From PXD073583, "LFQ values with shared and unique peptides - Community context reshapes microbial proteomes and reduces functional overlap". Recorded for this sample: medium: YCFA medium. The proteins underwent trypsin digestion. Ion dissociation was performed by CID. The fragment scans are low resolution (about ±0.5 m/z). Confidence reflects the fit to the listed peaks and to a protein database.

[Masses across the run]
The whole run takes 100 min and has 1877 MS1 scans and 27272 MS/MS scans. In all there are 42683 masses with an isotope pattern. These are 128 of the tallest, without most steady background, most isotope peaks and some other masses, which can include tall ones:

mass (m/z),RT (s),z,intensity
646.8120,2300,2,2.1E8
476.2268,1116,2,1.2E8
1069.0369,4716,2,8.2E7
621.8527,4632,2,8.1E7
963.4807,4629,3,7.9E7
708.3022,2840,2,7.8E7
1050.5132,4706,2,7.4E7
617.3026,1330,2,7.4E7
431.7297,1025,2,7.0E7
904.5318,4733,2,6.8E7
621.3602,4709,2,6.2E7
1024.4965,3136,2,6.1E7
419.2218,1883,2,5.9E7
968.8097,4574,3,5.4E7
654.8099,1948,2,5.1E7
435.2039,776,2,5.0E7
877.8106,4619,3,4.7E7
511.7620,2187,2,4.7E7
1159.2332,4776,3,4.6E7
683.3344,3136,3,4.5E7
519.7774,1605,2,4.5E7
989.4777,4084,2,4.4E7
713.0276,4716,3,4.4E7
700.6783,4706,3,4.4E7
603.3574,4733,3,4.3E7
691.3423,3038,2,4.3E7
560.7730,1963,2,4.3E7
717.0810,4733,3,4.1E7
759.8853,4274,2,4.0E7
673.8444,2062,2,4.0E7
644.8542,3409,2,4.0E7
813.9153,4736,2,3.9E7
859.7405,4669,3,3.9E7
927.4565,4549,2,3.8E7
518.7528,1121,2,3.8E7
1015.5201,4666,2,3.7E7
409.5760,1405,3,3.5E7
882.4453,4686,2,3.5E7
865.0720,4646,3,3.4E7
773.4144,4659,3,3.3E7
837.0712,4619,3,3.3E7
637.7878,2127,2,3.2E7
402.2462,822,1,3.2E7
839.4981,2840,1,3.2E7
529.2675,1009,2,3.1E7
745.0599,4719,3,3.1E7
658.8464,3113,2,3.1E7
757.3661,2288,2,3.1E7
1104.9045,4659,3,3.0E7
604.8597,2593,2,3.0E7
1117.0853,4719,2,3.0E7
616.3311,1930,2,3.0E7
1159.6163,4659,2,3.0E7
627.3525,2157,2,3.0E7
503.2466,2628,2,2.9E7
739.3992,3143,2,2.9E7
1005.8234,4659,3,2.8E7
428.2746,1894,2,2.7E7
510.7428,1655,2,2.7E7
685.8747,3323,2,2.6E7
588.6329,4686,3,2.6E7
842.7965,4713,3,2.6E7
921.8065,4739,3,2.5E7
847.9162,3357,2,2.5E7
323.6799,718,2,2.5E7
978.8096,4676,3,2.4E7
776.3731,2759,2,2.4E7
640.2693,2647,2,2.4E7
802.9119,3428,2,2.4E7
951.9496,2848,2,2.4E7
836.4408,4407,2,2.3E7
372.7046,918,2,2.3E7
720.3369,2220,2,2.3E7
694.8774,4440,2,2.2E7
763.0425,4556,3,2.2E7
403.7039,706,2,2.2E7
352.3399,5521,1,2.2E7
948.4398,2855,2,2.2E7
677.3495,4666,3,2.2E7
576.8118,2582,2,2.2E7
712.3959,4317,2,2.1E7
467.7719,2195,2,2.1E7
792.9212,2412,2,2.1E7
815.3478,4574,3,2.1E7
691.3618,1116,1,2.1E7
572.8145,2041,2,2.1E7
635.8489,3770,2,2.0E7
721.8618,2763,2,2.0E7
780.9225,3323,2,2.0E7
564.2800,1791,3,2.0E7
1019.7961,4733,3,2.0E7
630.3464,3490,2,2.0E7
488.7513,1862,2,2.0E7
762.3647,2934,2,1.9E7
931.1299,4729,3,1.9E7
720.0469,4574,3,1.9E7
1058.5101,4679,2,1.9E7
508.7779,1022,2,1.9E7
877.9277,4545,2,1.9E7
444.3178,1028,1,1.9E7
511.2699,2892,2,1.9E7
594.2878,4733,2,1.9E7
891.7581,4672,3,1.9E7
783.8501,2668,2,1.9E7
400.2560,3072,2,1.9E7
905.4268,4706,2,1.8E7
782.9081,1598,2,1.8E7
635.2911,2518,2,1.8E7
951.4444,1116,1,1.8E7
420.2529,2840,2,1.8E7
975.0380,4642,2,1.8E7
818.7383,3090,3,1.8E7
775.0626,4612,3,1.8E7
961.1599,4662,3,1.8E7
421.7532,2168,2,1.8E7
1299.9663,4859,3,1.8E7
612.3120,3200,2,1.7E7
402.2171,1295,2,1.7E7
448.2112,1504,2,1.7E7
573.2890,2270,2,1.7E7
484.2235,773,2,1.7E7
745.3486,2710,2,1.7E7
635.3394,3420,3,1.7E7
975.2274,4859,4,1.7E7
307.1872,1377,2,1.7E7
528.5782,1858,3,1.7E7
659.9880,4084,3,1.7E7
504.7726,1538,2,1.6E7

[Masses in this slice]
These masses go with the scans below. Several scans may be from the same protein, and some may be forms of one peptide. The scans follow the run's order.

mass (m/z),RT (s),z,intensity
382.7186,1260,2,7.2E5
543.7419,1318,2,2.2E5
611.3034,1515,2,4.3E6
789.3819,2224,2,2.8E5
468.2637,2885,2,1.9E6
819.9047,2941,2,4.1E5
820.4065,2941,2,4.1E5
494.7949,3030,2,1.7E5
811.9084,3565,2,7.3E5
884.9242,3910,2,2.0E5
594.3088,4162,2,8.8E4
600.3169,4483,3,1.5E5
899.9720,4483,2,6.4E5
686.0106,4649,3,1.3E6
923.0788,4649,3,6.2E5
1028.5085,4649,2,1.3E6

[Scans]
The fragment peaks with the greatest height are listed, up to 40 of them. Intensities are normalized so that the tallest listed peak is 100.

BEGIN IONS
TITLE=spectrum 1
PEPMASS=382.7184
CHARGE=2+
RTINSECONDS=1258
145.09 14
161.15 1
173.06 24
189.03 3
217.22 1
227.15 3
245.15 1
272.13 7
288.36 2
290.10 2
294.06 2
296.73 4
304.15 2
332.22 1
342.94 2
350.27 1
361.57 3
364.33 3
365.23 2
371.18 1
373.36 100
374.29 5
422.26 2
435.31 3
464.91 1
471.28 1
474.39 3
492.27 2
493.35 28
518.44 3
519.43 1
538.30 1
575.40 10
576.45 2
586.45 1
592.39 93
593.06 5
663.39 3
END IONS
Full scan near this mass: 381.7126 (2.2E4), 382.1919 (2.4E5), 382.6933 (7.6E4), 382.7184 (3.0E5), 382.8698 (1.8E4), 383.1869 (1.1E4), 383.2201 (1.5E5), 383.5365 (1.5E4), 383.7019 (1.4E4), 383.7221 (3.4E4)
Ranked matches:
- TAVAQFK (0.80)
- none of these (0.20)
What each peak is: 373.36 = precursor-18^2, 592.39 = y5, 493.35 = y4, 173.06 = b2, 145.09 = a2, 575.40 = y5-17, 272.13 = b3, 296.73 = y5^2, 663.39 = y6, 576.45 = y5-17+i, 294.06 = y2, 422.26 = y3, 471.28 = b5

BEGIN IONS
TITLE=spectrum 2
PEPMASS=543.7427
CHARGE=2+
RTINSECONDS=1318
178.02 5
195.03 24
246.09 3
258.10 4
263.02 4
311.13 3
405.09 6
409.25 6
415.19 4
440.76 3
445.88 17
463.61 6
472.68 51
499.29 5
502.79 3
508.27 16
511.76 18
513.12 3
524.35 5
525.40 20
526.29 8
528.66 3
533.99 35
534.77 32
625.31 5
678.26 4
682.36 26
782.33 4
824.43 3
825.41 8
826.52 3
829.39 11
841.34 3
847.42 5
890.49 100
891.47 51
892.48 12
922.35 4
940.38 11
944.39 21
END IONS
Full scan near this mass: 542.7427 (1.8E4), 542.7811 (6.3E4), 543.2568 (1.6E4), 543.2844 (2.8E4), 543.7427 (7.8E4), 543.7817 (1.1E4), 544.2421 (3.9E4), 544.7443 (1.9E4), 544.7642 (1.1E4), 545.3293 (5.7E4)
Ranked matches:
- AADM(+15.99)GTDYVK (0.99)
What each peak is: 472.68 = y8^2, 682.36 = y6, 944.39 = y8, 508.27 = y9^2, 829.39 = y7, 940.38 = b9, 409.25 = y3, 405.09 = b4, 524.35 = y4, 625.31 = y5, 678.26 = b7, 922.35 = b9-18, 258.10 = b3, 415.19 = y7^2, 246.09 = y2, 841.34 = b8

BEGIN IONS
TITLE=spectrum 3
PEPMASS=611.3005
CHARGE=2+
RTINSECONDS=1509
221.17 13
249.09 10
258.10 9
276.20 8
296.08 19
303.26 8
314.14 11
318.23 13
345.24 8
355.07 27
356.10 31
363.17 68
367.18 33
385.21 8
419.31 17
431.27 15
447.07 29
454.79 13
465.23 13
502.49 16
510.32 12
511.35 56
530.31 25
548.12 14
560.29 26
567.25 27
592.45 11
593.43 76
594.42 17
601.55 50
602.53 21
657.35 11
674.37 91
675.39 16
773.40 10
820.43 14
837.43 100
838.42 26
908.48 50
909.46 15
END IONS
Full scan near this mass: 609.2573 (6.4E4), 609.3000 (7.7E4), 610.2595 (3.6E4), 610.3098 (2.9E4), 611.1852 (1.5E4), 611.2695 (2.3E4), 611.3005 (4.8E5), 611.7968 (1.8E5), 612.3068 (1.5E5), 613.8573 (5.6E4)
Ranked matches:
- EALAYNEQQR (0.90)
What each peak is: 837.43 = y6, 674.37 = y5, 511.35 = y8^2, 908.48 = y7, 367.18 = b4-18, 560.29 = y4, 838.42 = y6+i, 530.31 = b5-18, 419.31 = y6^2, 675.39 = y5+i, 431.27 = y3, 909.46 = y7+i, 820.43 = y6-17, 454.79 = y7^2, 657.35 = y5-17, 314.14 = b3, 773.40 = b7-18, 385.21 = b4, 303.26 = y2

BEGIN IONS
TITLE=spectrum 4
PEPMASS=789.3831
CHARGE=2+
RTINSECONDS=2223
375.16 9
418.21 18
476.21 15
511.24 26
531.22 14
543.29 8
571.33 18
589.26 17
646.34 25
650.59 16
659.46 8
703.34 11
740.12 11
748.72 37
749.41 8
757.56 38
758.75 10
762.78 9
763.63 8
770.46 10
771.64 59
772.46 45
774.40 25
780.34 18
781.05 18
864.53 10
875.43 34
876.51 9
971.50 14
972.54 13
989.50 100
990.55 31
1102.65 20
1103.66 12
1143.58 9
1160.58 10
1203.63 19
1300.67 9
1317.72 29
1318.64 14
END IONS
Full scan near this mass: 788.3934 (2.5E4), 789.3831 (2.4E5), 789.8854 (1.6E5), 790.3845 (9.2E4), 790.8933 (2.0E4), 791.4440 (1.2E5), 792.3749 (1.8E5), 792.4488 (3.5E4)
Ranked matches:
- M(+15.99)INTLNTQDLNER (0.99)
What each peak is: 989.50 = y8, 875.43 = y7, 990.55 = y8+i, 1317.72 = y11, 774.40 = y6, 646.34 = y5, 1102.65 = y9, 1203.63 = y10, 780.34 = precursor-18^2, 571.33 = b5-18, 418.21 = y3, 589.26 = b5, 476.21 = b4, 971.50 = y8-18, 531.22 = y4, 1318.64 = y11+i, 1103.66 = y9+i, 703.34 = b6, 1160.58 = b10, 876.51 = y7+i, 375.16 = b3, 1143.58 = b10-17, 1300.67 = y11-17, 659.46 = y11^2

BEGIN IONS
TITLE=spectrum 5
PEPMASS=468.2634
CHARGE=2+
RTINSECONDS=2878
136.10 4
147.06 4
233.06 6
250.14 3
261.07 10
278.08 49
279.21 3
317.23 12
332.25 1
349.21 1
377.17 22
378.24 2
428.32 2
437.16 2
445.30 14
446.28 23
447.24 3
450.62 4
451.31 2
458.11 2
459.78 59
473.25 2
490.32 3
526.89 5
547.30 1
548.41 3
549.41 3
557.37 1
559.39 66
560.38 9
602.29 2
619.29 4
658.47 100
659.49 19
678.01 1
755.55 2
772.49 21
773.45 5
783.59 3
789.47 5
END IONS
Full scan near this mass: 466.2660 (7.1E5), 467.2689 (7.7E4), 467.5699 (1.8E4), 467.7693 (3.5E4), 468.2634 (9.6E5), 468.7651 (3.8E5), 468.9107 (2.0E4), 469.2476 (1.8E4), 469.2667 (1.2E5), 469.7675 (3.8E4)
Ranked matches:
- MKGKNVMK (0.90)
What each peak is: 658.47 = b6, 559.39 = b5, 278.08 = y2, 377.17 = y3, 772.49 = b7-17, 659.49 = b6+i, 445.30 = b4, 317.23 = b3, 261.07 = y2-17, 560.38 = b5+i, 789.47 = b7, 773.45 = b7-17+i, 619.29 = y5, 147.06 = y1, 602.29 = y5-17, 428.32 = b4-17, 378.24 = y3+i

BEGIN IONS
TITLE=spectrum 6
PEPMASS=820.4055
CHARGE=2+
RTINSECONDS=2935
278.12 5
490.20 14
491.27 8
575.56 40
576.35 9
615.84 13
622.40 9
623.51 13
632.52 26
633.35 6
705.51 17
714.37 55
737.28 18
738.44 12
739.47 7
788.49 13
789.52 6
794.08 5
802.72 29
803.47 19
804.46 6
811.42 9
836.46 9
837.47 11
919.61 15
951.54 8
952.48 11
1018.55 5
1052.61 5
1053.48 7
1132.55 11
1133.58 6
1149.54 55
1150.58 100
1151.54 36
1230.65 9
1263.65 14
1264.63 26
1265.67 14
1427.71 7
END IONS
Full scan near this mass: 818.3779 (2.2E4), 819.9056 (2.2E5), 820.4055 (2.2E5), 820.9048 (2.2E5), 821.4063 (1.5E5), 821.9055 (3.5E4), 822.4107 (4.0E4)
Ranked matches:
- VLYNPTDVDN(+0.98)LM(+15.99)TK (0.45)
- VLYN(+0.98)PTDVDNLM(+15.99)TK (0.40)
- VLYNPTDVDNLM(+15.99)TK selected as M+1 (0.05)
Either deamidation, or the instrument picked a heavier isotope.
What each peak is, taking the likeliest candidate: 1150.58 = y10, 714.37 = y12^2, 575.56 = y10^2, 1151.54 = y10+i, 1264.63 = y11, 803.47 = b7, 705.51 = y12-18^2, 490.20 = b4, 1265.67 = y11+i, 837.47 = y7, 1132.55 = b10, 952.48 = y8, 811.42 = precursor-18^2, 1053.48 = y9, 1427.71 = y12, 804.46 = b7+i

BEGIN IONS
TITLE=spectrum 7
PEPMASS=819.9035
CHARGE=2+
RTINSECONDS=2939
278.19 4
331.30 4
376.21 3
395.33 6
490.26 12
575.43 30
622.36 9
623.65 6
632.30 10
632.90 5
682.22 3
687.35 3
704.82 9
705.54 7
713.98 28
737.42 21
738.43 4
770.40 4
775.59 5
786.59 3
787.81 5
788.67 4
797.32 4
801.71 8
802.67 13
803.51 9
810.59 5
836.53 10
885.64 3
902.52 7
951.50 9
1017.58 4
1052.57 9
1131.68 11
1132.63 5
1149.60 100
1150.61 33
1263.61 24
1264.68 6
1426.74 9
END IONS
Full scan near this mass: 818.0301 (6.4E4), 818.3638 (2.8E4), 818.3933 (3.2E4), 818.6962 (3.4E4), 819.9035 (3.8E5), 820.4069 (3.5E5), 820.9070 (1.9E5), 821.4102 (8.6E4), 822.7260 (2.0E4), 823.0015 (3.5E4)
Ranked matches:
- VLYNPTDVDNLM(+15.99)TK (0.99)
What each peak is: 1149.60 = y10, 1150.61 = y10+i, 575.43 = y10^2, 713.98 = y12^2, 1263.61 = y11, 737.42 = y6, 490.26 = b4, 1131.68 = b10, 632.30 = y11^2, 836.53 = y7, 1052.57 = y9, 1426.74 = y12, 704.82 = y12-18^2, 951.50 = y8, 622.36 = y5, 902.52 = b8, 1264.68 = y11+i, 395.33 = y3, 770.40 = y13^2, 738.43 = y6+i, 1017.58 = b9, 885.64 = b8-17, 376.21 = b3

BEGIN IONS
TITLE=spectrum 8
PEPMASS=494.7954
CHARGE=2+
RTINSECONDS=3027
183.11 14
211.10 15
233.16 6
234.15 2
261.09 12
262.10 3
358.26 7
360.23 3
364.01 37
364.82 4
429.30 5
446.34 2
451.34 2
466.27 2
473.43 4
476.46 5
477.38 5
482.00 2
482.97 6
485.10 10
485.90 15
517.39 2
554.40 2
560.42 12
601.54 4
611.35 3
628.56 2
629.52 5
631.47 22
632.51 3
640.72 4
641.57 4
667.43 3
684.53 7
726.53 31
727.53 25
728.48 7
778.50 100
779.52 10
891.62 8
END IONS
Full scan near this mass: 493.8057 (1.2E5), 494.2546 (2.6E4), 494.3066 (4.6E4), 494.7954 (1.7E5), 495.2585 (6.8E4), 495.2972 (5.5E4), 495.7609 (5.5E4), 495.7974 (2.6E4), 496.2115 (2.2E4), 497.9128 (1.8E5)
Ranked matches:
- PLFASLVNK (0.99)
What each peak is: 778.50 = y7, 631.47 = y6, 485.90 = precursor-18^2, 211.10 = b2, 183.11 = a2, 261.09 = y2, 560.42 = y5, 779.52 = y7+i, 891.62 = y8, 728.48 = b7, 358.26 = b3, 429.30 = b4, 629.52 = b6, 473.43 = y4, 632.51 = y6+i, 611.35 = b6-18, 360.23 = y3, 446.34 = y8^2

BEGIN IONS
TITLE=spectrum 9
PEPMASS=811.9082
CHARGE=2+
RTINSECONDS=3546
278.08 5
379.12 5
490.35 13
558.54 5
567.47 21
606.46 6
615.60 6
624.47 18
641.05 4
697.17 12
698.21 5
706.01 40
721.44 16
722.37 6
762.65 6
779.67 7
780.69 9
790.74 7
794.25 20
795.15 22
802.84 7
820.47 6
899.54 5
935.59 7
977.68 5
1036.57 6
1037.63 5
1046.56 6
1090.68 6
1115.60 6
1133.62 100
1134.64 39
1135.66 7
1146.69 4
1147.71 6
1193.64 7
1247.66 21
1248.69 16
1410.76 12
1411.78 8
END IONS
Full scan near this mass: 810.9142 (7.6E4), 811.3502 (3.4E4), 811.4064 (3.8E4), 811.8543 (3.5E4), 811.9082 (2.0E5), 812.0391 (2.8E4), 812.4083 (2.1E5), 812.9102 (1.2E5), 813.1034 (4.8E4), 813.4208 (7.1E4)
Compared with scan 7, this peptide measures about 15.99 Da lighter. Shared peaks include that scan's b4. Shifted by that mass: that scan's y5 to 606.46, y6 to 721.44, y7 to 820.47, y8 to 935.59, y9 to 1036.57.
Ranked matches:
- VLYNPTDVDNLMTK (0.99)
What each peak is: 1133.62 = y10, 706.01 = y12^2, 1134.64 = y10+i, 567.47 = y10^2, 1247.66 = y11, 624.47 = y11^2, 1248.69 = y11+i, 721.44 = y6, 490.35 = b4, 697.17 = y12-18^2, 1410.76 = y12, 1411.78 = y12+i, 935.59 = y8, 1036.57 = y9, 1115.60 = y10-18, 762.65 = y13^2, 820.47 = y7, 606.46 = y5, 722.37 = y6+i, 558.54 = y10-18^2, 1037.63 = y9+i

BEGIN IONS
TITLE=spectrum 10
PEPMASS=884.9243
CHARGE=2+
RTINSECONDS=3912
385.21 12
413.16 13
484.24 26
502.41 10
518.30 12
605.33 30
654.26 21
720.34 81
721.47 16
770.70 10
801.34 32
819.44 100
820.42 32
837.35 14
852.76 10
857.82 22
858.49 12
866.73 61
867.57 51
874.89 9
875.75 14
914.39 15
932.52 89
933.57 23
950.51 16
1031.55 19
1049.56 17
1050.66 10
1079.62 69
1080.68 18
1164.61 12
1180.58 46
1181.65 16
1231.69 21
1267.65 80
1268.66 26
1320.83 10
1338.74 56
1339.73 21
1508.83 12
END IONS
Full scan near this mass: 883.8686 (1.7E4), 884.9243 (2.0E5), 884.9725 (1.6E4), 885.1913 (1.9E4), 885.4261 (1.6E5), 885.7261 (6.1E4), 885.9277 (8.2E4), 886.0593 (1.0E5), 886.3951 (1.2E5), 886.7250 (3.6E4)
Ranked matches:
- EMGLASTFIVDSGAENK (0.99)
What each peak is: 819.44 = y8, 932.52 = y9, 720.34 = y7, 1267.65 = y12, 1079.62 = y10, 1338.74 = y13, 1180.58 = y11, 820.42 = y8+i, 605.33 = y6, 484.24 = b5-18, 1268.66 = y12+i, 933.57 = y9+i, 1339.73 = y13+i, 1031.55 = b10-18, 1080.68 = y10+i, 1049.56 = b10, 1181.65 = y11+i, 950.51 = b9, 721.47 = y7+i, 837.35 = b8, 413.16 = b4-18, 1164.61 = b11, 1508.83 = y15, 518.30 = y5, 502.41 = b5, 1050.66 = b10+i

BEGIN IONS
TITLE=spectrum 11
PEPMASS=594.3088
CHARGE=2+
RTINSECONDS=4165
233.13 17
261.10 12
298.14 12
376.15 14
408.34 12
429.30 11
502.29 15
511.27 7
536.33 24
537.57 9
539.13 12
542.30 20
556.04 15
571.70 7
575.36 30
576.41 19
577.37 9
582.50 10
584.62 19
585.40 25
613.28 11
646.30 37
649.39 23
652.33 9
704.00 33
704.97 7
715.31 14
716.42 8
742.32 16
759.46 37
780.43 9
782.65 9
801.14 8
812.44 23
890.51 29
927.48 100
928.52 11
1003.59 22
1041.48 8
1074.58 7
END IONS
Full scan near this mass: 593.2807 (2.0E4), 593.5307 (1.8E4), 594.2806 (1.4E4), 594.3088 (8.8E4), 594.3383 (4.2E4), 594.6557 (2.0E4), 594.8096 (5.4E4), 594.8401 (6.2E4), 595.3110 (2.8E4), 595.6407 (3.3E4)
Ranked matches:
- LFDYLQNFK (0.99)
What each peak is: 927.48 = y7, 585.40 = precursor-18^2, 536.33 = y4, 649.39 = y5, 812.44 = y6, 233.13 = a2, 376.15 = b3, 539.13 = b4, 261.10 = b2, 408.34 = y3, 928.52 = y7+i, 780.43 = b6, 652.33 = b5, 1041.48 = b8, 511.27 = a4, 1074.58 = y8

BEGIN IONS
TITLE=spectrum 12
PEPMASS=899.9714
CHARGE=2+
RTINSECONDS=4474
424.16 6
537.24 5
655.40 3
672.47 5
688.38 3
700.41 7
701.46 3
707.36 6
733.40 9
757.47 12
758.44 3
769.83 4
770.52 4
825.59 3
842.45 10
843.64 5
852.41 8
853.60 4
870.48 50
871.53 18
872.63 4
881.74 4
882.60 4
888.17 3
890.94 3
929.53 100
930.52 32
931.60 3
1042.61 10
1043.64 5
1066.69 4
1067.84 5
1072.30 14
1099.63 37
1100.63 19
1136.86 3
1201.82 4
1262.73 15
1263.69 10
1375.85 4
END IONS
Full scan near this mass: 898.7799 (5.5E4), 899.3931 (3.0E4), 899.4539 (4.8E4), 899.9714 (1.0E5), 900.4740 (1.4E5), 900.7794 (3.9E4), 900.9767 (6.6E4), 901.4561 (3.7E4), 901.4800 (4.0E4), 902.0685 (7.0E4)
Ranked matches:
- FLYLYGLPVSENEVR (0.99)
What each peak is: 929.53 = y8, 870.48 = b7, 1099.63 = y10, 930.52 = y8+i, 1100.63 = y10+i, 871.53 = b7+i, 1262.73 = y11, 757.47 = b6, 1263.69 = y11+i, 1042.61 = y9, 842.45 = a7, 733.40 = y6, 700.41 = b5, 424.16 = b3, 1043.64 = y9+i, 672.47 = a5, 537.24 = b4, 1375.85 = y12, 1066.69 = b9, 701.46 = b5+i, 758.44 = b6+i, 890.94 = precursor-18^2, 688.38 = y12^2

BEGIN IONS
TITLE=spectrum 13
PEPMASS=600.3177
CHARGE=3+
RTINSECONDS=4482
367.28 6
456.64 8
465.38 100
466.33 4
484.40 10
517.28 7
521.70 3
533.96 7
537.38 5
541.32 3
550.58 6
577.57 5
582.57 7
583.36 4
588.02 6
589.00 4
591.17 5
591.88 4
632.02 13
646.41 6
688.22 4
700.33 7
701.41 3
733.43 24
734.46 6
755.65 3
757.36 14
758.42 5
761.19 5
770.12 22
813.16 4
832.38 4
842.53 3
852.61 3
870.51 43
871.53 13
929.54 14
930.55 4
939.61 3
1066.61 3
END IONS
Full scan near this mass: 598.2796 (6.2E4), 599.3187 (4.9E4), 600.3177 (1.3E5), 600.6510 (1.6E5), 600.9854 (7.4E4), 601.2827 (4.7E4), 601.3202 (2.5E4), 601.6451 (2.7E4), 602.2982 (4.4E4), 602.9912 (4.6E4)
Same neutral mass as scan 12, in a different charge state and at about the same time. The peaks in common include that scan's b4, b5, b6, b7, b9, y6 and y8.
Ranked matches:
- FLYLYGLPVSENEVR (0.99)
What each peak is: 465.38 = y8^2, 870.51 = b7, 733.43 = y6, 770.12 = y13^2, 929.54 = y8, 757.36 = b6, 871.53 = b7+i, 632.02 = y11^2, 484.40 = b8^2, 456.64 = y8-18^2 or y8-17^2, 700.33 = b5, 533.96 = b9^2, 517.28 = y4, 550.58 = y10^2, 646.41 = y5, 367.28 = y6^2, 734.46 = y6+i, 537.38 = b4, 758.42 = b6+i, 832.38 = y7, 930.55 = y8+i, 701.41 = b5+i, 1066.61 = b9

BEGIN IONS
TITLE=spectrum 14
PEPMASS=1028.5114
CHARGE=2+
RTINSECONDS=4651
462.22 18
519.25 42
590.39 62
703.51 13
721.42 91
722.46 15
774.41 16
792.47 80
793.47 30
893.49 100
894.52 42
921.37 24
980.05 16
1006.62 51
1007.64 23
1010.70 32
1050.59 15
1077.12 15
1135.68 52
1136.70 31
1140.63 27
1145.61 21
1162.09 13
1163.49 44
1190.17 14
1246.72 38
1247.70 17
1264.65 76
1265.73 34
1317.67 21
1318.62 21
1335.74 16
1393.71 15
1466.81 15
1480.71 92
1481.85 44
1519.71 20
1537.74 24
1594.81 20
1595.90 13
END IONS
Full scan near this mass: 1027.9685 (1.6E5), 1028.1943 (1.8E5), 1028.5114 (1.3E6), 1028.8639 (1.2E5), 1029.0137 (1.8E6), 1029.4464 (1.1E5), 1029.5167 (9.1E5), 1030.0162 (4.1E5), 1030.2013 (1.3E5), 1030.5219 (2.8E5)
Ranked matches:
- FIDSLSEEELTAMAGTLTK (0.99)
What each peak is: 893.49 = y9, 1480.71 = y14, 721.42 = y7, 792.47 = y8, 1264.65 = y12, 590.39 = y6, 1135.68 = y11, 1006.62 = y10, 1163.49 = b10, 1481.85 = y14+i, 894.52 = y9+i, 519.25 = y5, 1265.73 = y12+i, 1136.70 = y11+i, 793.47 = y8+i, 921.37 = b8, 1537.74 = b14, 1007.64 = y10+i, 1317.67 = b12-18, 1145.61 = b10-18, 1318.62 = b12-18+i, 1594.81 = b15, 1519.71 = b14-18, 462.22 = y4, 1335.74 = b12, 774.41 = b7-18 or y8-18, 1393.71 = y13, 722.46 = y7+i, 1466.81 = b13, 1050.59 = b9, 1595.90 = b15+i, 703.51 = y7-18

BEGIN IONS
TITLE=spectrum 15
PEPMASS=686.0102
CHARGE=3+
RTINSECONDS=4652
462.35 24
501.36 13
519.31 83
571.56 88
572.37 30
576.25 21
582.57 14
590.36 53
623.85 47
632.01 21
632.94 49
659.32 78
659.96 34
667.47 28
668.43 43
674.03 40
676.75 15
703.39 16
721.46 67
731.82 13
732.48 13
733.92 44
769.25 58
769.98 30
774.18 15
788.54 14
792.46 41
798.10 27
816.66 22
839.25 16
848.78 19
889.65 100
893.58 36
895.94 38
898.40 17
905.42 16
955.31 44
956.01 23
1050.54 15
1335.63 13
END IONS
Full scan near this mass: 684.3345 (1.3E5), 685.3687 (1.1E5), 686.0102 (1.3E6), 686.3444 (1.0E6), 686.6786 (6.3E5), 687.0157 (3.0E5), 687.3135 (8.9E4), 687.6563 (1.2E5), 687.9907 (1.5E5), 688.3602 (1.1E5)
The same neutral mass as scan 14, in a different charge state and at about the same time. Shared peaks include that scan's b9, b12, y4, y5, y6, y7 and y9.
Ranked matches:
- FIDSLSEEELTAMAGTLTK (0.99)
What each peak is: 519.31 = y5, 659.32 = b12-18^2, 721.46 = y7, 769.25 = b14^2, 590.36 = y6, 632.94 = b11^2 or y12^2, 623.85 = b11-18^2 or y12-18^2, 733.92 = b13^2, 955.31 = y18^2 or b18^2, 668.43 = b12^2, 792.46 = y8 or b7, 895.94 = b17-18^2, 893.58 = y9, 798.10 = b15^2, 462.35 = y4, 576.25 = b5, 848.78 = b16^2, 898.40 = y17^2, 905.42 = b17^2, 703.39 = y7-18, 1050.54 = b9, 582.57 = b10^2, 788.54 = y15-18^2, 1335.63 = b12, 501.36 = y5-18

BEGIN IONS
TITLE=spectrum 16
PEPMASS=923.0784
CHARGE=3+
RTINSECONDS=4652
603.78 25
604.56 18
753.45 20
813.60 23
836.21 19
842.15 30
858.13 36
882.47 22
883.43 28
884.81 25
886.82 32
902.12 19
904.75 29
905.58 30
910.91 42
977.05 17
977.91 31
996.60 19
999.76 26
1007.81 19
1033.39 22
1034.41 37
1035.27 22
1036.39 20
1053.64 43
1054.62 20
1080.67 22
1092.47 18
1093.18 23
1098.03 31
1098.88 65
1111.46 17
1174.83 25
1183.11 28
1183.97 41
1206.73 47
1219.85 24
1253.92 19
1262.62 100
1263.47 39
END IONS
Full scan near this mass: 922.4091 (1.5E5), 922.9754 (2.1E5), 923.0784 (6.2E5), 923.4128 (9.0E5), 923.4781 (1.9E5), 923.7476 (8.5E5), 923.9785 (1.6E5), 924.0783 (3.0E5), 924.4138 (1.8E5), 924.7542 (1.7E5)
Ranked matches:
- LADGSFYELDADAM(+15.99)QAGNDALYSWK (0.90)
What each peak is: 1053.64 = y9, 858.13 = b16^2, 886.82 = y16^2 or b17^2, 883.43 = b8, 1174.83 = b22^2, 813.60 = b15-18^2, 1093.18 = b21^2, 882.47 = y7, 1054.62 = y9+i, 996.60 = y8 or b9, 1007.81 = y18^2, 1111.46 = b10

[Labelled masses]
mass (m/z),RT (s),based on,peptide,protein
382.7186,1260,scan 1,TAVAQFK (uncertain),"Leucyl aminopeptidase (Aminopeptidase T) (A0A1M5QEV9), if the peptide is right"
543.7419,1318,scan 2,AADM(+15.99)GTDYVK,GDSL-like Lipase/Acylhydrolase (A0A1M5ZVW0)
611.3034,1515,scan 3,EALAYNEQQR,Leucyl aminopeptidase (Aminopeptidase T) (A0A1M5QEV9)
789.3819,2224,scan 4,M(+15.99)INTLNTQDLNER,Leucyl aminopeptidase (Aminopeptidase T) (A0A1M5QEV9)
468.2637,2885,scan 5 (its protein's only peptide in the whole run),MKGKNVMK,Glycosyl hydrolase family 25 (C0EVI1) (rests on one peptide)
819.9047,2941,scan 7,VLYNPTDVDNLM(+15.99)TK,GDSL-like Lipase/Acylhydrolase (A0A1M5ZVW0)
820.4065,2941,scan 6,VLYNPTDVDN(+0.98)LM(+15.99)TK (uncertain),GDSL-like Lipase/Acylhydrolase (A0A1M5ZVW0)
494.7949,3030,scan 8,PLFASLVNK,Leucyl aminopeptidase (Aminopeptidase T) (A0A1M5QEV9)
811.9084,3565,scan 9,VLYNPTDVDNLMTK,GDSL-like Lipase/Acylhydrolase (A0A1M5ZVW0)
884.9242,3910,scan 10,EMGLASTFIVDSGAENK,Leucyl aminopeptidase (Aminopeptidase T) (A0A1M5QEV9)
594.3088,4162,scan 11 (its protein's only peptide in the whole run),LFDYLQNFK,"Putative radical SAM enzyme, TIGR03279 family (A0A1M5TDH8) (rests on one peptide)"
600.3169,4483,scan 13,FLYLYGLPVSENEVR,Leucyl aminopeptidase (Aminopeptidase T) (A0A1M5QEV9)
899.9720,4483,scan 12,FLYLYGLPVSENEVR,Leucyl aminopeptidase (Aminopeptidase T) (A0A1M5QEV9)
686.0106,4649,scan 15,FIDSLSEEELTAMAGTLTK,Leucyl aminopeptidase (Aminopeptidase T) (A0A1M5QEV9)
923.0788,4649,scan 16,LADGSFYELDADAM(+15.99)QAGNDALYSWK,Leucyl aminopeptidase (Aminopeptidase T) (A0A1M5QEV9)
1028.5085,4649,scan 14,FIDSLSEEELTAMAGTLTK,Leucyl aminopeptidase (Aminopeptidase T) (A0A1M5QEV9)

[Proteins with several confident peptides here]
- Scans 2, 6, 7 and 9: 2 peptides of GDSL-like Lipase/Acylhydrolase (SAMN02745229_02751, A0A1M5ZVW0, Butyrivibrio fibrisolvens). These scans cover residues 162-171 and 201-214 of its 338 residues.
- Scans 3, 4, 8, 10, 12, 13, 14, 15 and 16: 7 peptides of Leucyl aminopeptidase (Aminopeptidase T) (SAMN02745229_00281, A0A1M5QEV9, Butyrivibrio fibrisolvens). These scans cover residues 1-13, 51-75, 191-205, 209-227, 267-283 and 344-362 of its 666 residues. Scan 1 may belong here too.